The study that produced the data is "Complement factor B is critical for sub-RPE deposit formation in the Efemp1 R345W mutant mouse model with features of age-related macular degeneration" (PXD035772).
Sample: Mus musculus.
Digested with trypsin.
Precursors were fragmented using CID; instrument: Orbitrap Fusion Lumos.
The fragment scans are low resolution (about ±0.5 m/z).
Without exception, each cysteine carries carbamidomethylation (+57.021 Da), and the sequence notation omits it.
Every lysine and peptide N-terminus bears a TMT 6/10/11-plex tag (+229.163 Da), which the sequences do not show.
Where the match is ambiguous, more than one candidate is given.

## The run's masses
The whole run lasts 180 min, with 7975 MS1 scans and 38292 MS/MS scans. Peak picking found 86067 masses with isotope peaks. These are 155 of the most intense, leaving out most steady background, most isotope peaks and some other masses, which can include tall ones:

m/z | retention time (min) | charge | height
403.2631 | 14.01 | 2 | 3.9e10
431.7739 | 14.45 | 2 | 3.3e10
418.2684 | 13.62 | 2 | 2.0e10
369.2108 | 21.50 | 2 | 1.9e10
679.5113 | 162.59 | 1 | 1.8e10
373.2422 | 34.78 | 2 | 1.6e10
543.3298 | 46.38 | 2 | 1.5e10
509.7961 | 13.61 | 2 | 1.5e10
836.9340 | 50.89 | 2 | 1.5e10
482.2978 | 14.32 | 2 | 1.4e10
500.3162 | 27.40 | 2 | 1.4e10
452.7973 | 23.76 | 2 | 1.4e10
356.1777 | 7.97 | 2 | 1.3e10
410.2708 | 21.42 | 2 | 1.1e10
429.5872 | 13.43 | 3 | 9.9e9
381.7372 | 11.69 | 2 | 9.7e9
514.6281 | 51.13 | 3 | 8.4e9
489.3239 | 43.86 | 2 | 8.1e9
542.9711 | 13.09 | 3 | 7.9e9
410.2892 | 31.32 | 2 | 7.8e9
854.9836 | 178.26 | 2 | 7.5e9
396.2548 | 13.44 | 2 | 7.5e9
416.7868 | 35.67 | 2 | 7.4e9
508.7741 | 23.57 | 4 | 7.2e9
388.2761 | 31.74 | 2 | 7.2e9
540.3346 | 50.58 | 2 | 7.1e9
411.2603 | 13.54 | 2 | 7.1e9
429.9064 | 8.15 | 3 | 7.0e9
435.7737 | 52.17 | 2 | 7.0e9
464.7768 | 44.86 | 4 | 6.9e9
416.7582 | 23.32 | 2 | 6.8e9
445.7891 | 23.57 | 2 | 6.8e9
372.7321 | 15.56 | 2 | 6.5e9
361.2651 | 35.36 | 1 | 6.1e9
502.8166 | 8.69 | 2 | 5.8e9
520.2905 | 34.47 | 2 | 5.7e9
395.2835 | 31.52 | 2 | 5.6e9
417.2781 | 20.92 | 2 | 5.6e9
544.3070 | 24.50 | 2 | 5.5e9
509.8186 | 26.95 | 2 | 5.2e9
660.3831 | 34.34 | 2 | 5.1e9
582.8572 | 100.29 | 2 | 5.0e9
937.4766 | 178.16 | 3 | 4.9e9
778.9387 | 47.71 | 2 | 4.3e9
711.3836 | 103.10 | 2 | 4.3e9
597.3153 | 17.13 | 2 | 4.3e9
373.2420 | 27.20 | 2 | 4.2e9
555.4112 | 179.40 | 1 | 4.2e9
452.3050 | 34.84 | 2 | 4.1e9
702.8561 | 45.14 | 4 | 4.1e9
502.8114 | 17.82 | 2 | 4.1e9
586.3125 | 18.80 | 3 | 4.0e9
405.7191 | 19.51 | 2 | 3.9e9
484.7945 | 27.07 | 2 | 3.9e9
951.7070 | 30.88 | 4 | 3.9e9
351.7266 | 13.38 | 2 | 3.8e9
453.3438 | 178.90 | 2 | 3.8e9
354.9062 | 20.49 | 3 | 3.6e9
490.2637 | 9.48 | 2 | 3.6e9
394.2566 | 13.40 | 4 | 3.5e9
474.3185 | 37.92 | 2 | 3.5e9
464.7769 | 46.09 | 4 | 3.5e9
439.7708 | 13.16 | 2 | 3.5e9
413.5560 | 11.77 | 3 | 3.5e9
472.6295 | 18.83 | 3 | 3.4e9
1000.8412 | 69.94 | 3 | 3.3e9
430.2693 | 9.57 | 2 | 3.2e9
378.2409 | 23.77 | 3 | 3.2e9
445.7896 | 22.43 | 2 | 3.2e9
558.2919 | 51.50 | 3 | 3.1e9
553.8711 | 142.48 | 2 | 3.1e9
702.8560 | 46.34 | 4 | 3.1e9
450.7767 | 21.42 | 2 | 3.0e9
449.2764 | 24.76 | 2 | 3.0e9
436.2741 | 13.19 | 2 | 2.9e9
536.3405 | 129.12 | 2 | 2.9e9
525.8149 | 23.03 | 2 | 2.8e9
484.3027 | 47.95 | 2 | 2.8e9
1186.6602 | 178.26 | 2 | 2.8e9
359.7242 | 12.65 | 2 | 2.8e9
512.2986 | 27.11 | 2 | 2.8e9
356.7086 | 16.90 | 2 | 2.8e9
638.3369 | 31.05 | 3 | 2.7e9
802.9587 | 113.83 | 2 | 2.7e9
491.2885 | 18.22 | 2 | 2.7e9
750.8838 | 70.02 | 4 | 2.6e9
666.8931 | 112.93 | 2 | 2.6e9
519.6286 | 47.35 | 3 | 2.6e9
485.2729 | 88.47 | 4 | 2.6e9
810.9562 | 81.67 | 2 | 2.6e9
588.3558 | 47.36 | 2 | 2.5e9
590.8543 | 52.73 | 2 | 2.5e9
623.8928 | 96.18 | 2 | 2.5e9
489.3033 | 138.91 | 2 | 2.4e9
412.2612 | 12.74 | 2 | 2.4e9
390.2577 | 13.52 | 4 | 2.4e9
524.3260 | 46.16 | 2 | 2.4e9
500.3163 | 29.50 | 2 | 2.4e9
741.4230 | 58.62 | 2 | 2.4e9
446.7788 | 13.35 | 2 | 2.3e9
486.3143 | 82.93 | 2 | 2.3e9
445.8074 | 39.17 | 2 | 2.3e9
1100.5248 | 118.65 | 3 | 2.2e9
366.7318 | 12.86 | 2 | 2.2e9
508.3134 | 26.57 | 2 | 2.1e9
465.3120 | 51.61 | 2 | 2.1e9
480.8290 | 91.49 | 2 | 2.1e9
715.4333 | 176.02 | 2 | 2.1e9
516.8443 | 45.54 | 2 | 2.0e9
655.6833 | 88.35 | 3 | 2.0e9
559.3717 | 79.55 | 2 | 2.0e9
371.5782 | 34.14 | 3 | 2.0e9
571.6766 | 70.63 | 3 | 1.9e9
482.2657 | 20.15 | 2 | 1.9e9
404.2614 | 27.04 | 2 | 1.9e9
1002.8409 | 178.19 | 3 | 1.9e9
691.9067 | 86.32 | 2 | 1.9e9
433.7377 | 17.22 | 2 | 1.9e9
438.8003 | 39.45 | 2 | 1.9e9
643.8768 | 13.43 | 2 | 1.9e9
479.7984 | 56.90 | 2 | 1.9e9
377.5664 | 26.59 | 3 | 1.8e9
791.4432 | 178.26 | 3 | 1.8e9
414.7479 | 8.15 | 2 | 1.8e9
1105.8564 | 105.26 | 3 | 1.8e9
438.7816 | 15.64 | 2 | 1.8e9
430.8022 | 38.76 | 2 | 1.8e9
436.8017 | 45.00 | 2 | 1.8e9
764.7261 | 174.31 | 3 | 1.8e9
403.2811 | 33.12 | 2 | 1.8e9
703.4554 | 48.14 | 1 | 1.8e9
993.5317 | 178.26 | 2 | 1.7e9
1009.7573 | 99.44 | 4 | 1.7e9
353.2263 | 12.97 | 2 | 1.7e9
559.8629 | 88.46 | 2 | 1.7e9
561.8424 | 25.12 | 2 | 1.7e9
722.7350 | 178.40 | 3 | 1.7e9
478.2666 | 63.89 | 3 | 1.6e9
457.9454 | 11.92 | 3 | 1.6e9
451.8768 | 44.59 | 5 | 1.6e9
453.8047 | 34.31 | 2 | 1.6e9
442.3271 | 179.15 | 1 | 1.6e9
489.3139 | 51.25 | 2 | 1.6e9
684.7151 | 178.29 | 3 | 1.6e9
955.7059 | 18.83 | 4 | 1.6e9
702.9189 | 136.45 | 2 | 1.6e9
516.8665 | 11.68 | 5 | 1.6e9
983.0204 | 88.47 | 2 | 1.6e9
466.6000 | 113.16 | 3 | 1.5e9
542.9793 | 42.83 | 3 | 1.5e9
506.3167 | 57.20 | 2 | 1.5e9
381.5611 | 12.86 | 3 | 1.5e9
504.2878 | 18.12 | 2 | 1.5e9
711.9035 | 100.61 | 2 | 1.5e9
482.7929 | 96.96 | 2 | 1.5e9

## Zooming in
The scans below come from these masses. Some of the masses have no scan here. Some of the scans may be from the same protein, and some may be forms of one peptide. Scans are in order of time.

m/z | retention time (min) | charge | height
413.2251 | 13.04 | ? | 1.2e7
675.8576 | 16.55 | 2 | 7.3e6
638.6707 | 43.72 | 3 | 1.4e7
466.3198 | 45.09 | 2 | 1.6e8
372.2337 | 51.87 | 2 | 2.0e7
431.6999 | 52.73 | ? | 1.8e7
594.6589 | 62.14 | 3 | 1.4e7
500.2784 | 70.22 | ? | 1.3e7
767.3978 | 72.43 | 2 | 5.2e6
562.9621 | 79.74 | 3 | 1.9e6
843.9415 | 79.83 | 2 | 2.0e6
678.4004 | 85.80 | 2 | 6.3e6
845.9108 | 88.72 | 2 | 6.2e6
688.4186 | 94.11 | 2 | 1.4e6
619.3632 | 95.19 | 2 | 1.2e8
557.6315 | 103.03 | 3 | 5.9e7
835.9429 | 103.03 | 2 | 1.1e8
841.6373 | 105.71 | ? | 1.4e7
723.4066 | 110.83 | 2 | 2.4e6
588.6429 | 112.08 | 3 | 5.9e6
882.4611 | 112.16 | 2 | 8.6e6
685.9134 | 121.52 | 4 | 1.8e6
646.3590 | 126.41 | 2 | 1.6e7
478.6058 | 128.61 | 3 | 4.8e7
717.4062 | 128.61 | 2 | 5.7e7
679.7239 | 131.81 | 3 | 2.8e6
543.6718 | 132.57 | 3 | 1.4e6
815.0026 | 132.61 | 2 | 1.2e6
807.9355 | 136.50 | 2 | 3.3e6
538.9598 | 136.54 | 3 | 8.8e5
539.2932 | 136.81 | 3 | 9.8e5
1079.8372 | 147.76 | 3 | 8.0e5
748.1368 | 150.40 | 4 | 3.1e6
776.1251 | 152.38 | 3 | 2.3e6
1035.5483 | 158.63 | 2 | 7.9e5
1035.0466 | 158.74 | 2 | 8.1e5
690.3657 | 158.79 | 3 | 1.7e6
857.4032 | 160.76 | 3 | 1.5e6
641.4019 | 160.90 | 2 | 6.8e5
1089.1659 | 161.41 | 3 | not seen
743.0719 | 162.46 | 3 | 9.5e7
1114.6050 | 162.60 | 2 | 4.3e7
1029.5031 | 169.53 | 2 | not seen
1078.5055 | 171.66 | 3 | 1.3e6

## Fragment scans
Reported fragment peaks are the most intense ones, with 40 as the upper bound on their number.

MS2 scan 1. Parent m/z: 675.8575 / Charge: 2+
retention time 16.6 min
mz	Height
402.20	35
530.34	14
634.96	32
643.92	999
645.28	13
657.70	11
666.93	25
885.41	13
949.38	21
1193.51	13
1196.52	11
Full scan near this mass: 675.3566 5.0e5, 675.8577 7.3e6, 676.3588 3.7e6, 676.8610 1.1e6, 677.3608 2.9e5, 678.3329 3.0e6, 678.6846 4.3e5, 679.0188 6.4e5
Labelled peaks: b2 (402.20) | y3 (530.34) | precursor-H2O^2 (666.93) | y7 (949.38)
Potential peptides:
  GDM[Oxidation]GSQGPK | 90%
From: Collagen alpha-1(XVII) chain (Col17a1, Q07563)

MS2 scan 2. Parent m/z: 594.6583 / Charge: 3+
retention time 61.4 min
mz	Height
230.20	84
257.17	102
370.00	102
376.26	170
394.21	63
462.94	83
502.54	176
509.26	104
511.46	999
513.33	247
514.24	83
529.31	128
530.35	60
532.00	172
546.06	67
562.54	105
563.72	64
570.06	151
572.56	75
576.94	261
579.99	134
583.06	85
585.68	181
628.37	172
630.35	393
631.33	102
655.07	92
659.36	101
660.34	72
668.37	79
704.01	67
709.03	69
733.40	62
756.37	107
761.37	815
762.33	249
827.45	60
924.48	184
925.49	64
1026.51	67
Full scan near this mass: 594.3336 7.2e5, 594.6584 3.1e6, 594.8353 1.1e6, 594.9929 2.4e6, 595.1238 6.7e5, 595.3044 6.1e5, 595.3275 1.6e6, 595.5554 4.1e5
Labelled peaks: y2^2 (257.17) | y1 (376.26) | y6^2 (462.94) | y7^2 (511.46) | y2 (513.33) | y2 isotope (514.24) | y8^2 (576.94) | y3 (628.37) | b4 (630.35) | b4 isotope (631.33) | b11^2 (704.01) | a5 (733.40) | y4 (756.37) | b5 (761.37) | b5 isotope (762.33) | y5 (827.45) | y6 (924.48) | y6 isotope (925.49) | b8 (1026.51)
Potential peptides:
  TVAEMPPAQDHK | 99%
From: Trifunctional purine biosynthetic protein adenosine-3 (Gart, Q64737)

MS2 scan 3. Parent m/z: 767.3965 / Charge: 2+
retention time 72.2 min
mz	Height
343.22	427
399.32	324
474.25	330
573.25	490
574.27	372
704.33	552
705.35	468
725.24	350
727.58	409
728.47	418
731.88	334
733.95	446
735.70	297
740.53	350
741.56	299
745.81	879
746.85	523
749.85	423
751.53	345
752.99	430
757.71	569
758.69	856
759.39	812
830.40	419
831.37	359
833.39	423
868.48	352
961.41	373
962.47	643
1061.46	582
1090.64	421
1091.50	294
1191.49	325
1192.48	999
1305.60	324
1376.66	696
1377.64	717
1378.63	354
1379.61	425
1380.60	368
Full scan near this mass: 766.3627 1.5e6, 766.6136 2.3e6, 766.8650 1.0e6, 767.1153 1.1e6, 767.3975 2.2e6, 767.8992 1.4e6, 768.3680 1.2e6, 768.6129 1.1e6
Labelled peaks: b1 (343.22) | b2 (474.25) | y5 (573.25) | b4 (704.33) | precursor-H2O^2 (758.69) | y7 (830.40) | b6 (961.41) | y10 (1191.49)
Potential peptides:
  LMTEQENGNLR | 90%
From: Collagen alpha-1(XVII) chain (Col17a1, Q07563)

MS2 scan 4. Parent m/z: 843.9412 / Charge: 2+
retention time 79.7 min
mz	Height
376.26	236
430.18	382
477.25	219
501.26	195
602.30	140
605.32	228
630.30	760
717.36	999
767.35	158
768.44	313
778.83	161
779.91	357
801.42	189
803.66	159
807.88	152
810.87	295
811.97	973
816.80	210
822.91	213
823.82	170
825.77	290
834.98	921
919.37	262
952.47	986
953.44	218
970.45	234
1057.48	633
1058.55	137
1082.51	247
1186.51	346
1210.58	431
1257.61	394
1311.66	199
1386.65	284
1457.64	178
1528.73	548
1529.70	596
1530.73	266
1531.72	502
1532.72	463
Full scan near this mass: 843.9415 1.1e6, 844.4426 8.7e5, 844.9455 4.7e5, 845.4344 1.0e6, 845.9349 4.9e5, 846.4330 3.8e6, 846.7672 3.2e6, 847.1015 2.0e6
Labelled peaks: y1 (376.26) | b2 (430.18) | y2 (477.25) | b3 (501.26) | a4 (602.30) | y3 (605.32) | b4 (630.30) | b5 (717.36) | y4 (768.44) | precursor-H2O^2 (834.98) | b6 (919.37) | y5 (970.45) | y6 (1057.48) | y6 isotope (1058.55) | b7 (1082.51) | y7 (1186.51) | b8 (1210.58) | y8 (1257.61) | b9 (1311.66) | y9 (1386.65)
Potential peptides:
  AEAESW[Oxidation]YQTK | 90%
From: Keratin, type II cytoskeletal 6A (Krt6a, P50446) (or a close relative)

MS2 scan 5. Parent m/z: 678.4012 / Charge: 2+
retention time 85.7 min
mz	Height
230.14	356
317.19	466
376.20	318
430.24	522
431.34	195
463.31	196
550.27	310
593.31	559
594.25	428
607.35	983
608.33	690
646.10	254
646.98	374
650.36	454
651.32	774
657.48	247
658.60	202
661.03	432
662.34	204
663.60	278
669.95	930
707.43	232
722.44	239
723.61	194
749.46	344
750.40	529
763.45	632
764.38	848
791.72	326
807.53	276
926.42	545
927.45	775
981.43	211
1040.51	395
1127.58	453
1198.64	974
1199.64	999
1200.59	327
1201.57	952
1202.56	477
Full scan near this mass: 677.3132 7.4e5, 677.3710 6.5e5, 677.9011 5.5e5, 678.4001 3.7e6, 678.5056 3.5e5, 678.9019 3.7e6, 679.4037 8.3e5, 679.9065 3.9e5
Labelled peaks: b1 (317.19) | y1 (376.20) | b2 (430.24) | b2 isotope (431.34) | y2 (463.31) | y3 (550.27) | b3 (593.31) | y4 (607.35) | b4 (650.36) | b5 (749.46) | y6 (763.45) | y7 (926.42)
Potential peptides:
  SLYGVGSSK | 99%
From: Keratin, type II cytoskeletal 6A (Krt6a, P50446) (or a close relative)

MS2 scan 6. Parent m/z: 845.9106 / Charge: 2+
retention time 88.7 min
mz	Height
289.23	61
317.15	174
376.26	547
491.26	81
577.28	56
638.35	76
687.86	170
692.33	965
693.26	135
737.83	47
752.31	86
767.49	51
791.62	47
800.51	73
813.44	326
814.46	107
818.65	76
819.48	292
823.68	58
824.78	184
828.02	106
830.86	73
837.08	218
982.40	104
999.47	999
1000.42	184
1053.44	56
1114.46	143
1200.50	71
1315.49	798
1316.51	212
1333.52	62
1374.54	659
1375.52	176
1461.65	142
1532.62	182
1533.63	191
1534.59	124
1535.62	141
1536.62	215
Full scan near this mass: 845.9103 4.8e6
Labelled peaks: a1 (289.23) | b1 (317.15) | y1 (376.26) | y2 (491.26) | b3 (577.28) | y3 (638.35) | y9^2 (687.86) | b4 (692.33) | b4 isotope (693.26) | y4 (752.31) | precursor-H2O^2 (837.08) | y6-NH3 (982.40) | y6 (999.47) | y6 isotope (1000.42) | b7 (1053.44) | y7 (1114.46) | b8 (1200.50) | b9 (1315.49) | b9 isotope (1316.51) | y9 (1374.54) | y9 isotope (1375.52)
Potential peptides:
  SPYDCSNFDK | 99%
From: Protein kinase C theta type (Prkcq, Q02111)

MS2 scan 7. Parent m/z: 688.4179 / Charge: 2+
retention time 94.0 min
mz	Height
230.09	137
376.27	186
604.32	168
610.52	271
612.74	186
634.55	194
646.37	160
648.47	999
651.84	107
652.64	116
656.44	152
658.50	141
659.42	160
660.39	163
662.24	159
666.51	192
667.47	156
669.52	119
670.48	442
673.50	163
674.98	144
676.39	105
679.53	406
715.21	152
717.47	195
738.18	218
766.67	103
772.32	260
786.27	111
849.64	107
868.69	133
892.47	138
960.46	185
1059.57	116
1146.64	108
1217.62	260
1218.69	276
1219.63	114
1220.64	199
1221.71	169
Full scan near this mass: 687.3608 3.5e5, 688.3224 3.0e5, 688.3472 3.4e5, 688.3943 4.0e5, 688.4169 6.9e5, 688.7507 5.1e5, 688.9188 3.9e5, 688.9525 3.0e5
Labelled peaks: y1 (376.27) | y4 (604.32) | b5 (659.42) | precursor-H2O^2 (679.53) | y5 (717.47) | b6 (772.32) | y8 (960.46) | y9 (1059.57)
Potential peptides:
  SVSGVLNGGK | 99%
From: Fibroblast growth factor 13 (Fgf13, P70377)

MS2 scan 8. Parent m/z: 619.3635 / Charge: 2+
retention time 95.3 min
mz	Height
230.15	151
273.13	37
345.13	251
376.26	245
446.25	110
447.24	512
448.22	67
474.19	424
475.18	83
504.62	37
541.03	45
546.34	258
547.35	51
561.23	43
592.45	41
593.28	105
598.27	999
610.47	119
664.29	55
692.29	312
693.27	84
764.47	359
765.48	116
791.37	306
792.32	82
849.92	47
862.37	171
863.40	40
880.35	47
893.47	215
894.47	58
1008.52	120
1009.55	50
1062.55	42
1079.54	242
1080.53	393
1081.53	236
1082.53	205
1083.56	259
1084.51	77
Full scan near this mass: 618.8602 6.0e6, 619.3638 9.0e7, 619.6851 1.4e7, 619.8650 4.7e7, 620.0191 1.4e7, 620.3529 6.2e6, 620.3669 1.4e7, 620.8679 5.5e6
Labelled peaks: b1 (345.13) | y1 (376.26) | a2 (446.25) | y2 (447.24) | y2 isotope (448.22) | b2 (474.19) | b2 isotope (475.18) | y3 (546.34) | y3 isotope (547.35) | a3 (593.28) | precursor-H2O^2 (610.47) | a4 (664.29) | b4 (692.29) | b4 isotope (693.27) | y5 (764.47) | y5 isotope (765.48) | b5 (791.37) | b5 isotope (792.32) | b6 (862.37) | b6 isotope (863.40) | y6 (893.47) | y6 isotope (894.47)
Potential peptides:
  DEFAVAK | 95%
From: Alpha-2-macroglobulin-P (A2m, Q6GQT1)

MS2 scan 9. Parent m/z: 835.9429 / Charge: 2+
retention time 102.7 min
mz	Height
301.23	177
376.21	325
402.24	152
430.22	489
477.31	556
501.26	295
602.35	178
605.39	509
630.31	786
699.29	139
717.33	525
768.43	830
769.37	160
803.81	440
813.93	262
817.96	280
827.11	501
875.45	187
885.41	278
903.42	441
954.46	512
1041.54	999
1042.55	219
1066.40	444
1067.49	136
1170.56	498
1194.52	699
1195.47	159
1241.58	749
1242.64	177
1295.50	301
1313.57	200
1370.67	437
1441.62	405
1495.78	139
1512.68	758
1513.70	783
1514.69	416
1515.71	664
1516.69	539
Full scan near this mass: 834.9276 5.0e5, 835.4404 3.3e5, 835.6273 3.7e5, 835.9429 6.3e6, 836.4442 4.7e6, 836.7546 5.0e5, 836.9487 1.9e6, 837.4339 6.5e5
Against scan 4, this peptide measures about 16.00 Da lighter. The peaks in common include scan 4's b2, b3, b4, b5, y1, y2, y3 and y4. Moved by the same mass: scan 4's b6 to 903.42, b7 to 1066.40, b8 to 1194.52, b9 to 1295.50, y5 to 954.46.
Labelled peaks: b1 (301.23) | y1 (376.21) | a2 (402.24) | b2 (430.22) | y2 (477.31) | b3 (501.26) | a4 (602.35) | y3 (605.39) | b4 (630.31) | b5-H2O (699.29) | b5 (717.33) | y4 (768.43) | y4 isotope (769.37) | precursor-H2O^2 (827.11) | a6 (875.45) | b6-H2O (885.41) | b6 (903.42) | y5 (954.46) | y6 (1041.54) | y6 isotope (1042.55) | b7 (1066.40) | b7 isotope (1067.49) | y7 (1170.56) | b8 (1194.52) | b8 isotope (1195.47) | y8 (1241.58) | y8 isotope (1242.64) | b9 (1295.50) | y9 (1370.67)
Potential peptides:
  AEAESWYQTK | 99%
From: Keratin, type II cytoskeletal 6A (Krt6a, P50446) (or a close relative)

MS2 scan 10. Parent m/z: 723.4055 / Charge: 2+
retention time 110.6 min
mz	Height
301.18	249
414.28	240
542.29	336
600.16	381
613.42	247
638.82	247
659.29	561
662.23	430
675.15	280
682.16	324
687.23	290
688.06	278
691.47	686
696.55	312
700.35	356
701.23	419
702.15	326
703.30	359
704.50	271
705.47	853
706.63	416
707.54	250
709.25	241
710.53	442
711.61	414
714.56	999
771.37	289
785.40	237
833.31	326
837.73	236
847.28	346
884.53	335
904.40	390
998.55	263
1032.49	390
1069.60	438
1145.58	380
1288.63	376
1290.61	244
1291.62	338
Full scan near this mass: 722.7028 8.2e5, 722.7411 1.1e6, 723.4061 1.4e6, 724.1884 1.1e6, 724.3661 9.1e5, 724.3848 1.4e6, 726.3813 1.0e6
Labelled peaks: b1 (301.18) | b2 (414.28) | b3 (542.29) | b4 (613.42) | y5 (675.15) | b5 (700.35) | precursor-H2O^2 (714.56) | b6 (771.37) | y7 (833.31) | b7 (884.53) | y8 (904.40) | b8 (998.55) | y9 (1032.49) | b9 (1069.60) | y10 (1145.58)
Potential peptides:
  ALQASALNAW[Oxidation]R | 75%
From: Fructose-bisphosphate aldolase C (Aldoc, P05063), if the peptide is right

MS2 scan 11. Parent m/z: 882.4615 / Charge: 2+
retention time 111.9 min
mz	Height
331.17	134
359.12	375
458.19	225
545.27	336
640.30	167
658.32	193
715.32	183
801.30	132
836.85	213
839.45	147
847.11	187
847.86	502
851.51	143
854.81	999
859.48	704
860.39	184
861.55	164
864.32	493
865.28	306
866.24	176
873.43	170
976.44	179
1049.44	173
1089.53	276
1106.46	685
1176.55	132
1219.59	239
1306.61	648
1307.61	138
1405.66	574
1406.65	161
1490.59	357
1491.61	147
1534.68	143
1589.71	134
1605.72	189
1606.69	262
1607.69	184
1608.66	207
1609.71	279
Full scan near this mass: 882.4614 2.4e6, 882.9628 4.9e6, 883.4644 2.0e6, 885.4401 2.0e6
Labelled peaks: a1 (331.17) | b1 (359.12) | b2 (458.19) | b3 (545.27) | b4-H2O (640.30) | b4 (658.32) | b5 (715.32) | precursor-H2O^2 (873.43) | b7 (976.44) | y9 (1049.44) | b8 (1089.53) | y10 (1106.46) | b9 (1176.55) | y11 (1219.59) | y12 (1306.61) | y12 isotope (1307.61) | y13 (1405.66) | y13 isotope (1406.65) | b12 (1490.59) | b12 isotope (1491.61) | b13 (1589.71)
Potential peptides:
  EVSLGCTLSGQEVR | 99%
From: Beta-2-syntrophin (Sntb2, Q61235)

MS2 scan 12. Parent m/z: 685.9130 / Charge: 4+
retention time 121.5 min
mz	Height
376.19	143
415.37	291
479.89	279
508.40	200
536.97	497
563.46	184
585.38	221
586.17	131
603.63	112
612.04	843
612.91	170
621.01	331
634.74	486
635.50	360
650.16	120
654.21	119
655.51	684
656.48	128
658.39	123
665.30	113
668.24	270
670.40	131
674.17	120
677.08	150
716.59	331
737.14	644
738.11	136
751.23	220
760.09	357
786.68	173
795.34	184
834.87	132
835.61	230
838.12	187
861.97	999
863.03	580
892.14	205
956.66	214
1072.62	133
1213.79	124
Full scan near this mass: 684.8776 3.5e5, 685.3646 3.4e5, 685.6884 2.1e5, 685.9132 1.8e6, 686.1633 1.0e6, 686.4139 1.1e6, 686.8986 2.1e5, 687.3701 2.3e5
Labelled peaks: y1 (376.19) | b3^2 or y5^2 (415.37) | b5^2 (508.40) | b6^2 (536.97) | y8^2 (563.46) | b7^2 (585.38) | y9^2 (612.04) | b8^2 (634.74) | y10^2 (655.51) | b9^2 (716.59) | y11^2 (737.14) | b10^2 (760.09) | y12^2 (786.68) | y13^2 (834.87) | y15^2 (892.14) | y16^2 or b14^2 (956.66) | b6 (1072.62)
Potential peptides:
  KLEEGGPVYSPPAQVVVRK | 99%
From: Mitochondrial proton/calcium exchanger protein (Letm1, Q9Z2I0)

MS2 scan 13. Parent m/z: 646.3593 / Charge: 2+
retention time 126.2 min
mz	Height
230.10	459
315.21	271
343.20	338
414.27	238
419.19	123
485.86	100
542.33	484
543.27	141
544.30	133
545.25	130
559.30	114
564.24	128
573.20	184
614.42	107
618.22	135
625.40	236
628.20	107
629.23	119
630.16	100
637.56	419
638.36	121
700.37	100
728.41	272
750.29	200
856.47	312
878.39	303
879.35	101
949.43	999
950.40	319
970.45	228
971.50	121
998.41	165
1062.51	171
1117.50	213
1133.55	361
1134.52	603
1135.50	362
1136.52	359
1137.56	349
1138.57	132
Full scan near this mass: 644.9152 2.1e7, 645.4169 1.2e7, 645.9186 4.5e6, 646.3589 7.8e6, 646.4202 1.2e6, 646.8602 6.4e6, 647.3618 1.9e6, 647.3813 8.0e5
Labelled peaks: a1 (315.21) | b1 (343.20) | b2 (414.27) | y3-NH3 (419.19) | b3 (542.33) | b3 isotope (543.27) | y4 (564.24) | precursor-H2O^2 (637.56) | a4 (700.37) | b4 (728.41) | y5 (750.29) | b5 (856.47) | y6 (878.39) | y6 isotope (879.35) | y7 (949.43) | y7 isotope (950.40) | b6 (970.45) | b6 isotope (971.50) | b7 (1117.50)
Potential peptides:
  IAQWQNFR | 99%
From: Alpha-2-macroglobulin-P (A2m, Q6GQT1)

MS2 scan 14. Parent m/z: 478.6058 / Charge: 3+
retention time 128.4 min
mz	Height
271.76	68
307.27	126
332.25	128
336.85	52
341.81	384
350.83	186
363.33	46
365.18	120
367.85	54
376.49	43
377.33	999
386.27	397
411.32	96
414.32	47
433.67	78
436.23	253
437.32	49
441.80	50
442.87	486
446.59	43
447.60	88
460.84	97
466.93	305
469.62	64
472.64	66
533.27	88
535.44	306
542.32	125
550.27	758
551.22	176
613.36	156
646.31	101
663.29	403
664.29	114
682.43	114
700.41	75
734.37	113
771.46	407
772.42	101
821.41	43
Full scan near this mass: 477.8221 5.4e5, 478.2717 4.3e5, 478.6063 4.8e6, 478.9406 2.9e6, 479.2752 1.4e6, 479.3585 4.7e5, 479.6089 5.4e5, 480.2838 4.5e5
Labelled peaks: b4^2 (307.27) | y5^2 (332.25) | b5-H2O^2 (341.81) | b5^2 (350.83) | y2 (365.18) | y6^2 (367.85) | b6-H2O^2 (377.33) | a2 or b6^2 (386.27) | y7^2 (411.32) | b2 (414.32) | b7-H2O^2 (433.67) | y3 (436.23) | y3 isotope (437.32) | b7^2 (442.87) | y8^2 (446.59) | precursor-H2O^3 (472.64) | y4-NH3 (533.27) | b9^2 (535.44) | b3 (542.32) | y4 (550.27) | y4 isotope (551.22) | b4 (613.36) | y5-NH3 (646.31) | y5 (663.29) | y5 isotope (664.29) | b5-H2O (682.43) | b5 (700.41) | y6 (734.37) | b6 (771.46) | b6 isotope (772.42) | y7 (821.41)
Potential peptides:
  ALQASALNAW[Trp->Kynurenin]R | 90%
From: Fructose-bisphosphate aldolase C (Aldoc, P05063)

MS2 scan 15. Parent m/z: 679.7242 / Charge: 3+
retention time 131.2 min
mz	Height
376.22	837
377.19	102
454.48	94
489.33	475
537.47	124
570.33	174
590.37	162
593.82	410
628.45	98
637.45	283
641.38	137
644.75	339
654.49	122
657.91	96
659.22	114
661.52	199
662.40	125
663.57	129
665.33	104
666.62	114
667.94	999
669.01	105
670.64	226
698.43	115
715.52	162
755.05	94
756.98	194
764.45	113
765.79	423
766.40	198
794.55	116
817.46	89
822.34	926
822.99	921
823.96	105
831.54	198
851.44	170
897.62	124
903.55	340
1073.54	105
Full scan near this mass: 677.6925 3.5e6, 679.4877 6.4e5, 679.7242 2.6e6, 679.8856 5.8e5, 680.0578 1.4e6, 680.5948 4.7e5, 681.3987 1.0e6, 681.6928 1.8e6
Labelled peaks: y1 (376.22) | y1 isotope (377.19) | y2 (489.33) | b11^2 (537.47) | y3 (590.37) | b12^2 (593.82) | b13-H2O^2 (628.45) | b13^2 (637.45) | y12^2 (670.64) | b6 (698.43) | b15-H2O^2 (715.52) | y5 (764.45) | b16-H2O^2 (765.79) | b17-H2O^2 (822.34) | b17^2 (831.54) | y6 (851.44) | b11 (1073.54)
Potential peptides:
  AIGGGLSSSGGLSSSTIK | 90%
From: Keratin, type II cytoskeletal 6A (Krt6a, P50446) (or a close relative)

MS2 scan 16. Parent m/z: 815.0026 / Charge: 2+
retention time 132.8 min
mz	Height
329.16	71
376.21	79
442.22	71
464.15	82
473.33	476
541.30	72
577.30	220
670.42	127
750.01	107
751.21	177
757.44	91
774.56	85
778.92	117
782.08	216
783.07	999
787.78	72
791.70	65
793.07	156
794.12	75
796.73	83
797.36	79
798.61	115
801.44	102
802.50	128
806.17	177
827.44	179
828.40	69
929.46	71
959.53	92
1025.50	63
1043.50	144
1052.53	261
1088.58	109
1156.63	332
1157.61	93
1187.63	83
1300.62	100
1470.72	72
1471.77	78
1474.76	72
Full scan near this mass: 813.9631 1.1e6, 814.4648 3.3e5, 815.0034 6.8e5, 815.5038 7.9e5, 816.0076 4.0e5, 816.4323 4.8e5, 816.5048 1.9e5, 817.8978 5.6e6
Labelled peaks: b1 (329.16) | y1 (376.21) | b2 (442.22) | y2 (473.33) | b3 (541.30) | b4 (670.42) | b5 (757.44) | y5 (801.44) | precursor-H2O^2 (806.17) | b7 (929.46) | y7 (959.53) | b8-H2O (1025.50) | b8 (1043.50) | y8 (1088.58) | b9 (1156.63) | b9 isotope (1157.61) | y9 (1187.63) | y10 (1300.62)
Potential peptides:
  VIVESATNIPK | 99%
From: Myoferlin (Myof, Q69ZN7)

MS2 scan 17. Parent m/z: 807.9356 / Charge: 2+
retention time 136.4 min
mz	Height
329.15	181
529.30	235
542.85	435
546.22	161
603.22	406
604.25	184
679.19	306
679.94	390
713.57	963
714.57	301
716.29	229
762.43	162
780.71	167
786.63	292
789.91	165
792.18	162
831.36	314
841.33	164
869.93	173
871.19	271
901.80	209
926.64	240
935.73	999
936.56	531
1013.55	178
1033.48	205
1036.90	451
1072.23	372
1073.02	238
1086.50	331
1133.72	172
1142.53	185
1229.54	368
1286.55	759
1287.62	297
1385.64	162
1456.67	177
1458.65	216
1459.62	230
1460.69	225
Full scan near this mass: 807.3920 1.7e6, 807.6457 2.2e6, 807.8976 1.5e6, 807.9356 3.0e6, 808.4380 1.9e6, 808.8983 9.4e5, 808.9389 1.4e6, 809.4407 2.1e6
Labelled peaks: b1 (329.15) | y5 (529.30) | y9 (1033.48) | b8 (1086.50) | y11 (1229.54) | y12 (1286.55) | y12 isotope (1287.62)
Potential peptides:
  VGPVACLCPGLSR | 90%
From: LRRN4 C-terminal-like protein (Lrrn4cl, Q3TYX2)

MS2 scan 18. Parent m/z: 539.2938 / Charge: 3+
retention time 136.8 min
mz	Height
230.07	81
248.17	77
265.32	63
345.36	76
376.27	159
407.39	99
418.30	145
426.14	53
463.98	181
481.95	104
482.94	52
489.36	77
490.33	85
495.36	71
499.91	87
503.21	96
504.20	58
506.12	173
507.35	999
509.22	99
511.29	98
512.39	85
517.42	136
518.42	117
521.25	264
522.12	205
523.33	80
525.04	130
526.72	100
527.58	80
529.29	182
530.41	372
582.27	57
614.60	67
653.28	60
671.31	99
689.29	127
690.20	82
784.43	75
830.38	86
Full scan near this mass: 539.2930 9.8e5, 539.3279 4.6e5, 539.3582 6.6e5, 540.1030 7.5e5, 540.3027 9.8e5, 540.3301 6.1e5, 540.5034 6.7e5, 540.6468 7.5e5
Labelled peaks: y5^2 (265.32) | y6^2 (345.36) | b6^2 (407.39) | b7^2 (463.98) | y8^2 (481.95) | y5-H2O (511.29) | y9^2 (517.42) | y5 (529.29) | b4 (582.27) | b5 (653.28) | y6 (689.29) | y7-H2O (784.43)
Potential peptides:
  VGPVACLCPGLSR as its M+1 isotope | 70%
From: LRRN4 C-terminal-like protein (Lrrn4cl, Q3TYX2), if the peptide is right

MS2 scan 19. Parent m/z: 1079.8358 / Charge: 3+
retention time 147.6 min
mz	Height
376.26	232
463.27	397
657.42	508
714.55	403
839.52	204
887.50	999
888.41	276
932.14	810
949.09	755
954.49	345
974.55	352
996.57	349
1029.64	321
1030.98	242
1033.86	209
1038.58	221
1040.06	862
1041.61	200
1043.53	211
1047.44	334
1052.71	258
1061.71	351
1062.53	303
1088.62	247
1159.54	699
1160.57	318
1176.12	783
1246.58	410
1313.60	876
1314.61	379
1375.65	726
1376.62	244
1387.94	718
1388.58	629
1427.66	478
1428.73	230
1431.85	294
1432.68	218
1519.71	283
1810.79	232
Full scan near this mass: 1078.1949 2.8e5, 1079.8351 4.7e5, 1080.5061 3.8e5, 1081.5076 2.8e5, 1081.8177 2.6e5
Labelled peaks: y1 (376.26) | y2 (463.27) | y9^2 or b4-NH3 (657.42) | y10^2 (714.55) | y5 (839.52) | b6 (887.50) | b6 isotope (888.41) | y14^2 (932.14) | y6 (954.49) | b7 (974.55) | y15^2 (996.57) | y16-H2O^2 (1030.98) | y16^2 (1040.06) | b8 (1088.62) | b9 (1159.54) | b9 isotope (1160.57) | y19^2 (1176.12) | b10 (1246.58) | y9 (1313.60) | b11 (1375.65) | b11 isotope (1376.62) | b23^2 (1387.94) | y10 (1427.66) | y10 isotope (1428.73) | b24^2 (1431.85) | b13 (1519.71) | b15 (1810.79)
Potential peptides:
  TSQQNVSNASEGSTW[Trp->Kynurenin]NPFDDDNFSK | 85%
From: AP2-associated protein kinase 1 (Aak1, Q3UHJ0)

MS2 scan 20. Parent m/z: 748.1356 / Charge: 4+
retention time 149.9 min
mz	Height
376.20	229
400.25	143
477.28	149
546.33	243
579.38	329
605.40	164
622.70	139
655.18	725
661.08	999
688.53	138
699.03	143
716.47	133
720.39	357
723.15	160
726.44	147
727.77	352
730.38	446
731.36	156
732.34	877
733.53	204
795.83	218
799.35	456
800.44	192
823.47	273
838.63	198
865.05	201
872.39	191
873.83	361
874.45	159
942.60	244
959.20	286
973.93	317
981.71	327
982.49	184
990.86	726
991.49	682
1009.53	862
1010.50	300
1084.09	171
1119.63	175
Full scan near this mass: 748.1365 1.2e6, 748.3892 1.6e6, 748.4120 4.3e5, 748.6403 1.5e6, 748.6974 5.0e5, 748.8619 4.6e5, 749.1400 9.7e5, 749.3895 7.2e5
Labelled peaks: y1 (376.20) | y2 (477.28) | b3 (579.38) | y3 (605.40) | y14^3 (661.08) | y15^3 (699.03) | b16^3 (723.15) | b5 (799.35) | b5 isotope (800.44) | y5 (823.47) | b19^3 (838.63) | y12-H2O^2 (865.05) | b20^3 (872.39) | y12^2 (873.83) | y13^2 (942.60) | y14^2 (990.86) | b7 (1009.53) | b7 isotope (1010.50) | b16^2 (1084.09) | b17^2 (1119.63)
Potential peptides:
  SYVYGPIPHTFDRDW[Trp->Kynurenin]VAM[Oxidation]QTK | 80%
From: Cytochrome c oxidase subunit 4 isoform 1, mitochondrial (Cox4i1, P19783), if the peptide is right

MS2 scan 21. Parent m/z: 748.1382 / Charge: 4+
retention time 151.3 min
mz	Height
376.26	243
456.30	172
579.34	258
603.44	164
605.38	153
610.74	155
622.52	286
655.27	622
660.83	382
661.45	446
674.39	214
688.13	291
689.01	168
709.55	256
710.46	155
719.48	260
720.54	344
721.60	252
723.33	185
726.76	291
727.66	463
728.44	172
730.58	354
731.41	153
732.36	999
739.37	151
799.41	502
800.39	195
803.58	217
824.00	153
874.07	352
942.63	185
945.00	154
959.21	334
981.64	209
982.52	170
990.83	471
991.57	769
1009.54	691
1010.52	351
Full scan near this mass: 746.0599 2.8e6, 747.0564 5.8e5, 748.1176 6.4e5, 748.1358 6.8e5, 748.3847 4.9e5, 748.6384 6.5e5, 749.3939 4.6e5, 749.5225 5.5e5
Labelled peaks: y1 (376.26) | b3 (579.34) | y3 (605.38) | b9^2 (622.52) | b16^3 (723.33) | b5 (799.41) | b5 isotope (800.39) | y12^2 (874.07) | y13^2 (942.63) | y14^2 (990.83) | b7 (1009.54) | b7 isotope (1010.52)
Potential peptides:
  SYVYGPIPHTFDRDW[Trp->Kynurenin]VAM[Oxidation]QTK | 35%
From: Cytochrome c oxidase subunit 4 isoform 1, mitochondrial (Cox4i1, P19783), if the peptide is right

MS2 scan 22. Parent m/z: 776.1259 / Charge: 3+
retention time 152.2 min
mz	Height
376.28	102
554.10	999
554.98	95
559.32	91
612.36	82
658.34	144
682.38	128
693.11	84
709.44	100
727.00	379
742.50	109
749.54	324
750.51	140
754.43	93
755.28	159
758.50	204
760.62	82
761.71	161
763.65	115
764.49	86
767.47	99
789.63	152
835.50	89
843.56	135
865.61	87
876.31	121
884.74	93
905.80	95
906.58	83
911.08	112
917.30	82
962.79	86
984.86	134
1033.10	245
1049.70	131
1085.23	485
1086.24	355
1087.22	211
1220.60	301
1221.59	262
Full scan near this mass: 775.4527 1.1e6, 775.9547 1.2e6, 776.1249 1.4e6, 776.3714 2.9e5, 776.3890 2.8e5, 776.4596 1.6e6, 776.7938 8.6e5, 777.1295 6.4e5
Labelled peaks: y1 (376.28) | y5^2 (554.10) | b3 (559.32) | b4 (658.34) | y4 (749.54) | y4 isotope (750.51) | y9^2 (761.71) | b10^2 (789.63) | b6 or y11-NH3^2 (876.31) | y11^2 (884.74) | y13^2 (984.86) | b9 (1220.60)
Potential peptides:
  ESLVFAQTDKPIYK | 99%
From: Alpha-2-macroglobulin-P (A2m, Q6GQT1)

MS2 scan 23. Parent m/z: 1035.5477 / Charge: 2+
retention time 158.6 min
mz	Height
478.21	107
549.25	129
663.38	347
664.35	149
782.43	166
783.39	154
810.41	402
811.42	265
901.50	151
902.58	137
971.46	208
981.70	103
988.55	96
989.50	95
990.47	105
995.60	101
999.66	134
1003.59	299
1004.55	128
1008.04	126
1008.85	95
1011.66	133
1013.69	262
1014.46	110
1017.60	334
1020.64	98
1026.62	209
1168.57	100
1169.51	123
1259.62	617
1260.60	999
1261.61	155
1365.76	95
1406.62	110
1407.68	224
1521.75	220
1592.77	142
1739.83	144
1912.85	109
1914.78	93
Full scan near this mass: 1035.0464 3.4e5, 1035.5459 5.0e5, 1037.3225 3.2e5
Labelled peaks: b2 (478.21) | b3 (549.25) | b4 (664.35) | b5 (811.42) | y9 (901.50) | y10-NH3 (971.46) | y10 (988.55) | b7 (995.60) | precursor-H2O^2 (1026.62) | b9 (1169.51) | y13 (1259.62) | b11 (1365.76) | y14 (1406.62) | y15 (1521.75) | y16 (1592.77) | y17 (1739.83)
Potential peptides:
  TFAN[Deamidated]FPSSSPVSASTLAR | 45%
  TFANFPSSSPVSASTLAR as its M+1 isotope | 45%
A deamidated peptide is hard to tell from a heavier isotope of the unmodified one.
From: E3 ubiquitin-protein ligase XIAP (Xiap, Q60989)

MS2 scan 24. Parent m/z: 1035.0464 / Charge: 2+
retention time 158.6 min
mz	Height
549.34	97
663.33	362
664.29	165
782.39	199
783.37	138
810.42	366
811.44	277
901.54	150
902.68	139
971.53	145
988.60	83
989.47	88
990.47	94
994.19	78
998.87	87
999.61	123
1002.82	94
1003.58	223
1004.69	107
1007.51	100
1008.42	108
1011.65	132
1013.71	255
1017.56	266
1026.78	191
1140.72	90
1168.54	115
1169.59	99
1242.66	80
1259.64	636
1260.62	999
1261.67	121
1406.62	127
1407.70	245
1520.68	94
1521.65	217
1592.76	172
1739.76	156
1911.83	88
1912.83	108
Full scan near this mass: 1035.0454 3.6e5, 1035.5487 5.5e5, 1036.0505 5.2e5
Labelled peaks: b3 (549.34) | b4 (663.33) | b4 isotope (664.29) | a5 (782.39) | b5 (810.42) | y9 (901.54) | y10-NH3 (971.53) | y10 (988.60) | b9 (1168.54) | b9 isotope (1169.59) | y13-NH3 (1242.66) | y13 (1259.64) | y14 (1406.62) | y15 (1520.68) | b14-NH3 (1592.76)
Potential peptides:
  TFANFPSSSPVSASTLAR | 90%
From: E3 ubiquitin-protein ligase XIAP (Xiap, Q60989)

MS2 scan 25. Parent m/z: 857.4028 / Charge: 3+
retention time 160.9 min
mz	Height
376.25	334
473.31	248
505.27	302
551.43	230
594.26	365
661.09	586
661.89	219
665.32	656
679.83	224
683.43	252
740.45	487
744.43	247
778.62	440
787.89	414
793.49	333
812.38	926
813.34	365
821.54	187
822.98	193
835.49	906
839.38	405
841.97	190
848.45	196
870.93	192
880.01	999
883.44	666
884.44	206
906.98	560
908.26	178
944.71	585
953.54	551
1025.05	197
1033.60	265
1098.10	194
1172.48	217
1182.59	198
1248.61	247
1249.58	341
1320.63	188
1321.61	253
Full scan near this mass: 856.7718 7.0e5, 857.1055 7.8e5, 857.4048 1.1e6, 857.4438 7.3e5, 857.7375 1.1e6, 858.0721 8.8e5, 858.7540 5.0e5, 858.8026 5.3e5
Labelled peaks: y1 (376.25) | y2 (505.27) | b3 (594.26) | y3 (665.32) | b10^2 (679.83) | b11^2 (744.43) | b12^2 (787.89) | y4 (812.38) | y4 isotope (813.34) | b13-H2O^2 (835.49) | b6-NH3 (848.45) | b14-H2O^2 (870.93) | b14^2 (880.01) | y5 (883.44) | y5 isotope (884.44) | b15^2 (953.54) | b16^2 (1033.60) | b17^2 (1098.10) | b8 (1172.48)
Potential peptides:
  YSNPSSCFGEESLAFCEK | 99%
From: Alpha-2-macroglobulin-P (A2m, Q6GQT1)

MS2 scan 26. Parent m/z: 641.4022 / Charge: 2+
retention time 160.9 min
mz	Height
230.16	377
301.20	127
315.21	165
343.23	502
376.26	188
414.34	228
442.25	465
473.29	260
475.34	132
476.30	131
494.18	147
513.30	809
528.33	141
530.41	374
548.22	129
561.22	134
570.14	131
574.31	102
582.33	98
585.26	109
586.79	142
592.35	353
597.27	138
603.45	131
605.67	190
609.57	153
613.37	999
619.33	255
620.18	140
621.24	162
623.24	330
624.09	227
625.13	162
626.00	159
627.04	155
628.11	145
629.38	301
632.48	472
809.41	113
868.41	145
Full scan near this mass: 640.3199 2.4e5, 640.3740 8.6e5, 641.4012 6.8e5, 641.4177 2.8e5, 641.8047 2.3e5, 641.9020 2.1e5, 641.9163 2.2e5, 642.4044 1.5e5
Labelled peaks: b1 (301.20) | y1 (376.26) | b2 (414.34) | y2 (473.29) | b3 (561.22) | y3 (574.31) | precursor-H2O^2 (632.48) | b5 (809.41) | y5 (868.41)
Potential peptides:
  AIFFTPK | 90%
From: Unconventional myosin-IXa (Myo9a, Q8C170)

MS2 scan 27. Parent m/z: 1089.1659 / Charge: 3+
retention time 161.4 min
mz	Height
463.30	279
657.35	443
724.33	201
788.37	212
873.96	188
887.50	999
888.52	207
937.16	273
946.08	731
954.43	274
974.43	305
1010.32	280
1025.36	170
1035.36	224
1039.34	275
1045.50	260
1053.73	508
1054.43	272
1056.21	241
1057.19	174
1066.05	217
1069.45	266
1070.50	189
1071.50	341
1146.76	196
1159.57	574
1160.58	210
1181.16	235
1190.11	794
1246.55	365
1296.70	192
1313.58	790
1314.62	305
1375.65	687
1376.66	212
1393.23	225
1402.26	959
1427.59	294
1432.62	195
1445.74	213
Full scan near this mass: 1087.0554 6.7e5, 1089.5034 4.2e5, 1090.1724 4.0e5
Compared with scan 19, the neutral mass is about 27.99 Da heavier. Recurring here: that scan's b7, b9, b10, b11, y2, y6, y9 and y10. Shifted by that mass, divided by the ion's charge: that scan's b23^2 to 1402.26, b24^2 to 1445.74, y14^2 to 946.08, y15^2 to 1010.32, y16^2 to 1053.73.
Labelled peaks: y2 (463.30) | b4-NH3 or y9^2 (657.35) | y4 (724.33) | b5 (788.37) | y12^2 (873.96) | b6 (887.50) | b6 isotope (888.52) | y14^2 (946.08) | y6 (954.43) | b7 (974.43) | y15^2 (1010.32) | b17^2 (1025.36) | y16^2 (1053.73) | y7 (1069.45) | b8-NH3 (1071.50) | y18^2 (1146.76) | b9 (1159.57) | b9 isotope (1160.58) | y19-H2O^2 (1181.16) | y19^2 (1190.11) | b10 (1246.55) | y21^2 (1296.70) | y9 (1313.58) | y9 isotope (1314.62) | b11 (1375.65) | b11 isotope (1376.66) | b23-H2O^2 (1393.23) | b23^2 (1402.26) | y10 (1427.59) | b12 (1432.62) | b24^2 (1445.74)
Potential peptides:
  TSQQNVSNASEGSTW[Dioxidation]NPFDDDNFSK | 85%
From: AP2-associated protein kinase 1 (Aak1, Q3UHJ0)

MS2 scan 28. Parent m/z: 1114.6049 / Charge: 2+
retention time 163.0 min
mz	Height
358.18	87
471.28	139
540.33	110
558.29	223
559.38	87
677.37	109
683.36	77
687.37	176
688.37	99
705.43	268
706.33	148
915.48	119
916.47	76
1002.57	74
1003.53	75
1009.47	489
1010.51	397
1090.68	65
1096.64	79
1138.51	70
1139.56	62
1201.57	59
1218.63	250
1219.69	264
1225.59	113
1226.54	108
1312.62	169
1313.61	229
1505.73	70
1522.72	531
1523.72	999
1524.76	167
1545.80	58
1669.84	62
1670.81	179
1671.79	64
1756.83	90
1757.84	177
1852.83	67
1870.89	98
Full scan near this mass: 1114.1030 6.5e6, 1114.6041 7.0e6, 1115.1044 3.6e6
Labelled peaks: b1 (358.18) | b2 (471.28) | b3-H2O (540.33) | b3 (558.29) | b3 isotope (559.38) | a4 (677.37) | y4 (683.36) | b4-H2O (687.37) | b4 (705.43) | b4 isotope (706.33) | b6 (915.48) | b6 isotope (916.47) | b7 (1002.57) | y7 (1009.47) | y7 isotope (1010.51) | y8 (1138.51) | y8 isotope (1139.56) | b9-NH3 (1201.57) | b9 (1218.63) | y9 (1225.59) | y9 isotope (1226.54) | y10 (1312.62) | y12-NH3 (1505.73) | y12 (1522.72) | y13 (1669.84) | b14-H2O (1670.81) | y14 (1756.83) | y15-NH3 (1852.83)
Potential peptides:
  QLSFPLSSEPTQGSYK as its M+1 isotope | 98%
From: Alpha-2-macroglobulin-P (A2m, Q6GQT1)

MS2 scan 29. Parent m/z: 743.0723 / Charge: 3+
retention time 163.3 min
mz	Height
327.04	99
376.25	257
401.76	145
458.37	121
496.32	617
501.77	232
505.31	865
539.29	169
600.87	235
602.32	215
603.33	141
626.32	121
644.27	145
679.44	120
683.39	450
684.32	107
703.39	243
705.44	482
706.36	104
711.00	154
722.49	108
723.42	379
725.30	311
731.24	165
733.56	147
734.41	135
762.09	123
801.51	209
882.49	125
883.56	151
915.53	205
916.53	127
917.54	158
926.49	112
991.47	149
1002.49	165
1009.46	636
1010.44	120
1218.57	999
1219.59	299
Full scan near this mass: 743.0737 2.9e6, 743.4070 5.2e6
Labelled peaks: y1 (376.25) | b6^2 (458.37) | b7^2 (501.77) | y7^2 (505.31) | y2 (539.29) | b9-H2O^2 (600.87) | y3 (626.32) | y4 (683.39) | y4 isotope (684.32) | b4 (705.44) | b4 isotope (706.36) | y12^2 (762.09) | b13^2 (801.51) | b6 (915.53) | b6 isotope (916.53) | b15-H2O^2 (917.54) | b15^2 or y15-H2O^2 (926.49) | y7-H2O (991.47) | b7 (1002.49) | y7 (1009.46) | y7 isotope (1010.44) | b9 (1218.57) | b9 isotope (1219.59)
Potential peptides:
  QLSFPLSSEPTQGSYK | 99%
From: Alpha-2-macroglobulin-P (A2m, Q6GQT1)

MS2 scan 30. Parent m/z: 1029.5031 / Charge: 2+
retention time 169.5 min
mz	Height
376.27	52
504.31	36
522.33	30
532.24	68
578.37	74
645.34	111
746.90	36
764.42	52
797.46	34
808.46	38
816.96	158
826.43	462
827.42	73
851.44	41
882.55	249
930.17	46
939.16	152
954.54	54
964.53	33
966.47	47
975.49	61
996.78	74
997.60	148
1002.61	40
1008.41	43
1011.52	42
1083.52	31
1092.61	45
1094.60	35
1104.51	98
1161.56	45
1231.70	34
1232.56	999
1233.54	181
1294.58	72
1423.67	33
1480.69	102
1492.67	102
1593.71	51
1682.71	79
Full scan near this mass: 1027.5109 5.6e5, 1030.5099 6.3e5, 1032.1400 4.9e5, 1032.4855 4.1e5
Labelled peaks: y7-H2O (808.46) | y7 (826.43) | y7 isotope (827.42) | y9 (954.54) | b7 (975.49) | y10 (1083.52) | b8 (1104.51) | b9 (1161.56) | b10 (1232.56) | b10 isotope (1233.54) | b12 (1492.67) | b13 (1593.71)
Potential peptides:
  AVDGM[Oxidation]QQEGAPYTGILY | 90%
From: Trifunctional purine biosynthetic protein adenosine-3 (Gart, Q64737)

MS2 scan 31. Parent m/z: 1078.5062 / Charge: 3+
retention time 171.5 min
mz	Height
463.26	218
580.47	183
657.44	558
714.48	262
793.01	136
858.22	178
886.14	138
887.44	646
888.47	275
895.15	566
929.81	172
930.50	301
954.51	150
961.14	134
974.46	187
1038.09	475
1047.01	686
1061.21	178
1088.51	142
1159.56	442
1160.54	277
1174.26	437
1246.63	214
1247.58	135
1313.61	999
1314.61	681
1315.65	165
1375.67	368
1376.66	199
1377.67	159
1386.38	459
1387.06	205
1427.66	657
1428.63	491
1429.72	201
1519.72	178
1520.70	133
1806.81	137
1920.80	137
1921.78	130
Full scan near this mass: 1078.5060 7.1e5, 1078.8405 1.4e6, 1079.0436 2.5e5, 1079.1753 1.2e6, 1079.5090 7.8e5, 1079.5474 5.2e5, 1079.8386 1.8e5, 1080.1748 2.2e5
Relative to scan 19, this peptide measures about 3.99 Da lighter. The peaks in common include that scan's b10, b11, b13, y2, y6, y9, y10 and y10^2. Shifted by that mass, divided by the ion's charge: that scan's b15 to 1806.81, b23^2 to 1386.38, y14^2 to 929.81, y16^2 to 1038.09, y19^2 to 1174.26.
Labelled peaks: y2 (463.26) | b9^2 (580.47) | y9^2 (657.44) | y10^2 (714.48) | y12^2 (858.22) | b6 (887.44) | b6 isotope (888.47) | b15-H2O^2 (895.15) | y14^2 (929.81) | y6 (954.51) | b16^2 (961.14) | b7 (974.46) | y16^2 (1038.09) | b8 (1088.51) | b9 (1159.56) | b9 isotope (1160.54) | y19^2 (1174.26) | b10 (1246.63) | b10 isotope (1247.58) | y9 (1313.61) | y9 isotope (1314.61) | b11 (1375.67) | b11 isotope (1376.66) | b23^2 (1386.38) | y10 (1427.66) | y10 isotope (1428.63) | b13 (1519.72) | b13 isotope (1520.70) | b15 (1806.81) | b16 (1920.80) | b16 isotope (1921.78)
Potential peptides:
  TSQQNVSNASEGSTWNPFDDDNFSK | 90%
From: AP2-associated protein kinase 1 (Aak1, Q3UHJ0)

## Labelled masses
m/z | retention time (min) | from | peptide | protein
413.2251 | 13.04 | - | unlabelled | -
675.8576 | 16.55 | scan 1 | GDM[Oxidation]GSQGPK | Col17a1
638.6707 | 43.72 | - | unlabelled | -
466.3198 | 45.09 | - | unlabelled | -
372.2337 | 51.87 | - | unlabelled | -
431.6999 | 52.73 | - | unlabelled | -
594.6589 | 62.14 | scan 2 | TVAEMPPAQDHK | Gart
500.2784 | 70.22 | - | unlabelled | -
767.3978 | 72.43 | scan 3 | LMTEQENGNLR | Col17a1
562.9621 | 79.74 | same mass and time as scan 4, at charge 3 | AEAESW[Oxidation]YQTK | Krt6a (or a close relative)
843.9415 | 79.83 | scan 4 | AEAESW[Oxidation]YQTK | Krt6a (or a close relative)
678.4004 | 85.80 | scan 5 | SLYGVGSSK | Krt6a (or a close relative)
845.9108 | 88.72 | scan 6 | SPYDCSNFDK | Prkcq
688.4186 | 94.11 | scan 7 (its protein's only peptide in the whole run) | SVSGVLNGGK | Fgf13 (rests on one peptide)
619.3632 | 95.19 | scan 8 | DEFAVAK | A2m
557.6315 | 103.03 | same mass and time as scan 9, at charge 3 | AEAESWYQTK | Krt6a (or a close relative)
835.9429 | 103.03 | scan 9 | AEAESWYQTK | Krt6a (or a close relative)
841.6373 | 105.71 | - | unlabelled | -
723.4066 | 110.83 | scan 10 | ALQASALNAW[Oxidation]R (uncertain) | Aldoc, if the peptide is right
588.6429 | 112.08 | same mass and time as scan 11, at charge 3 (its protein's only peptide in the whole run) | EVSLGCTLSGQEVR | Sntb2 (rests on one peptide)
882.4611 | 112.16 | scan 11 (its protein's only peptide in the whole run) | EVSLGCTLSGQEVR | Sntb2 (rests on one peptide)
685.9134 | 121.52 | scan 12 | KLEEGGPVYSPPAQVVVRK | Letm1
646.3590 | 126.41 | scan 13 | IAQWQNFR | A2m
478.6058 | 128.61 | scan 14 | ALQASALNAW[Trp->Kynurenin]R | Aldoc
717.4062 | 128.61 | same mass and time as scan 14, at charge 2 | ALQASALNAW[Trp->Kynurenin]R | Aldoc
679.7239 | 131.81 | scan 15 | AIGGGLSSSGGLSSSTIK | Krt6a (or a close relative)
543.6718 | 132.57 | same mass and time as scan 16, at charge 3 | VIVESATNIPK | Myof
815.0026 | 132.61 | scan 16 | VIVESATNIPK | Myof
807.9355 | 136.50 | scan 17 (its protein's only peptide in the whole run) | VGPVACLCPGLSR | Lrrn4cl (rests on one peptide)
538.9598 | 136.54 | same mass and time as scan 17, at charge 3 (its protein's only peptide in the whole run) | VGPVACLCPGLSR | Lrrn4cl (rests on one peptide)
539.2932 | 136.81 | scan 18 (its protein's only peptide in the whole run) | VGPVACLCPGLSR as its M+1 isotope (uncertain) | Lrrn4cl, if the peptide is right (rests on one peptide)
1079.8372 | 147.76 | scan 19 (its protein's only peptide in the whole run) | TSQQNVSNASEGSTW[Trp->Kynurenin]NPFDDDNFSK | Aak1 (rests on one peptide)
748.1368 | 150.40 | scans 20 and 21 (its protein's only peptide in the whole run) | SYVYGPIPHTFDRDW[Trp->Kynurenin]VAM[Oxidation]QTK (uncertain) | Cox4i1, if the peptide is right (rests on one peptide)
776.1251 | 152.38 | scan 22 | ESLVFAQTDKPIYK | A2m
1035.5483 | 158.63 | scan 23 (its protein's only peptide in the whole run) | TFAN[Deamidated]FPSSSPVSASTLAR (uncertain) | Xiap (rests on one peptide)
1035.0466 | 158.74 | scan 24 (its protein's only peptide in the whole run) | TFANFPSSSPVSASTLAR | Xiap (rests on one peptide)
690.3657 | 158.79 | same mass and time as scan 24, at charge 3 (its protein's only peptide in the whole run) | TFANFPSSSPVSASTLAR | Xiap (rests on one peptide)
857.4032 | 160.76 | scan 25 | YSNPSSCFGEESLAFCEK | A2m
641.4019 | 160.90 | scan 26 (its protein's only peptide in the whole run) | AIFFTPK | Myo9a (rests on one peptide)
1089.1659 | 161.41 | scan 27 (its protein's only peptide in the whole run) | TSQQNVSNASEGSTW[Dioxidation]NPFDDDNFSK | Aak1 (rests on one peptide)
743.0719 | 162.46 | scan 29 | QLSFPLSSEPTQGSYK | A2m
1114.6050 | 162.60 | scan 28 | QLSFPLSSEPTQGSYK as its M+1 isotope | A2m
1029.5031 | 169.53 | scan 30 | AVDGM[Oxidation]QQEGAPYTGILY | Gart
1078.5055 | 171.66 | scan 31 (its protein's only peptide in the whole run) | TSQQNVSNASEGSTWNPFDDDNFSK | Aak1 (rests on one peptide)

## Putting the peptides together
- Scans 1 and 3: 2 peptides of Collagen alpha-1(XVII) chain (Col17a1, Q07563). These scans cover residues 563-573 and 580-588 of its 1470 residues.
- Scans 2 and 30: 2 peptides of Trifunctional purine biosynthetic protein adenosine-3 (Gart, Q64737). These scans cover residues 208-219 and 258-274 of its 1010 residues.
- Scans 4, 5, 9 and 15: 3 peptides of Keratin, type II cytoskeletal 6A (Krt6a, P50446). These scans cover residues 58-66, 339-348 and 523-540 of its 553 residues. Each could also come from a close relative.
- Scans 8, 13, 22, 25, 28 and 29: 5 peptides of Alpha-2-macroglobulin-P (A2m, Q6GQT1). These scans cover residues 132-145, 181-188, 195-210, 278-295 and 1456-1462 of its 1474 residues.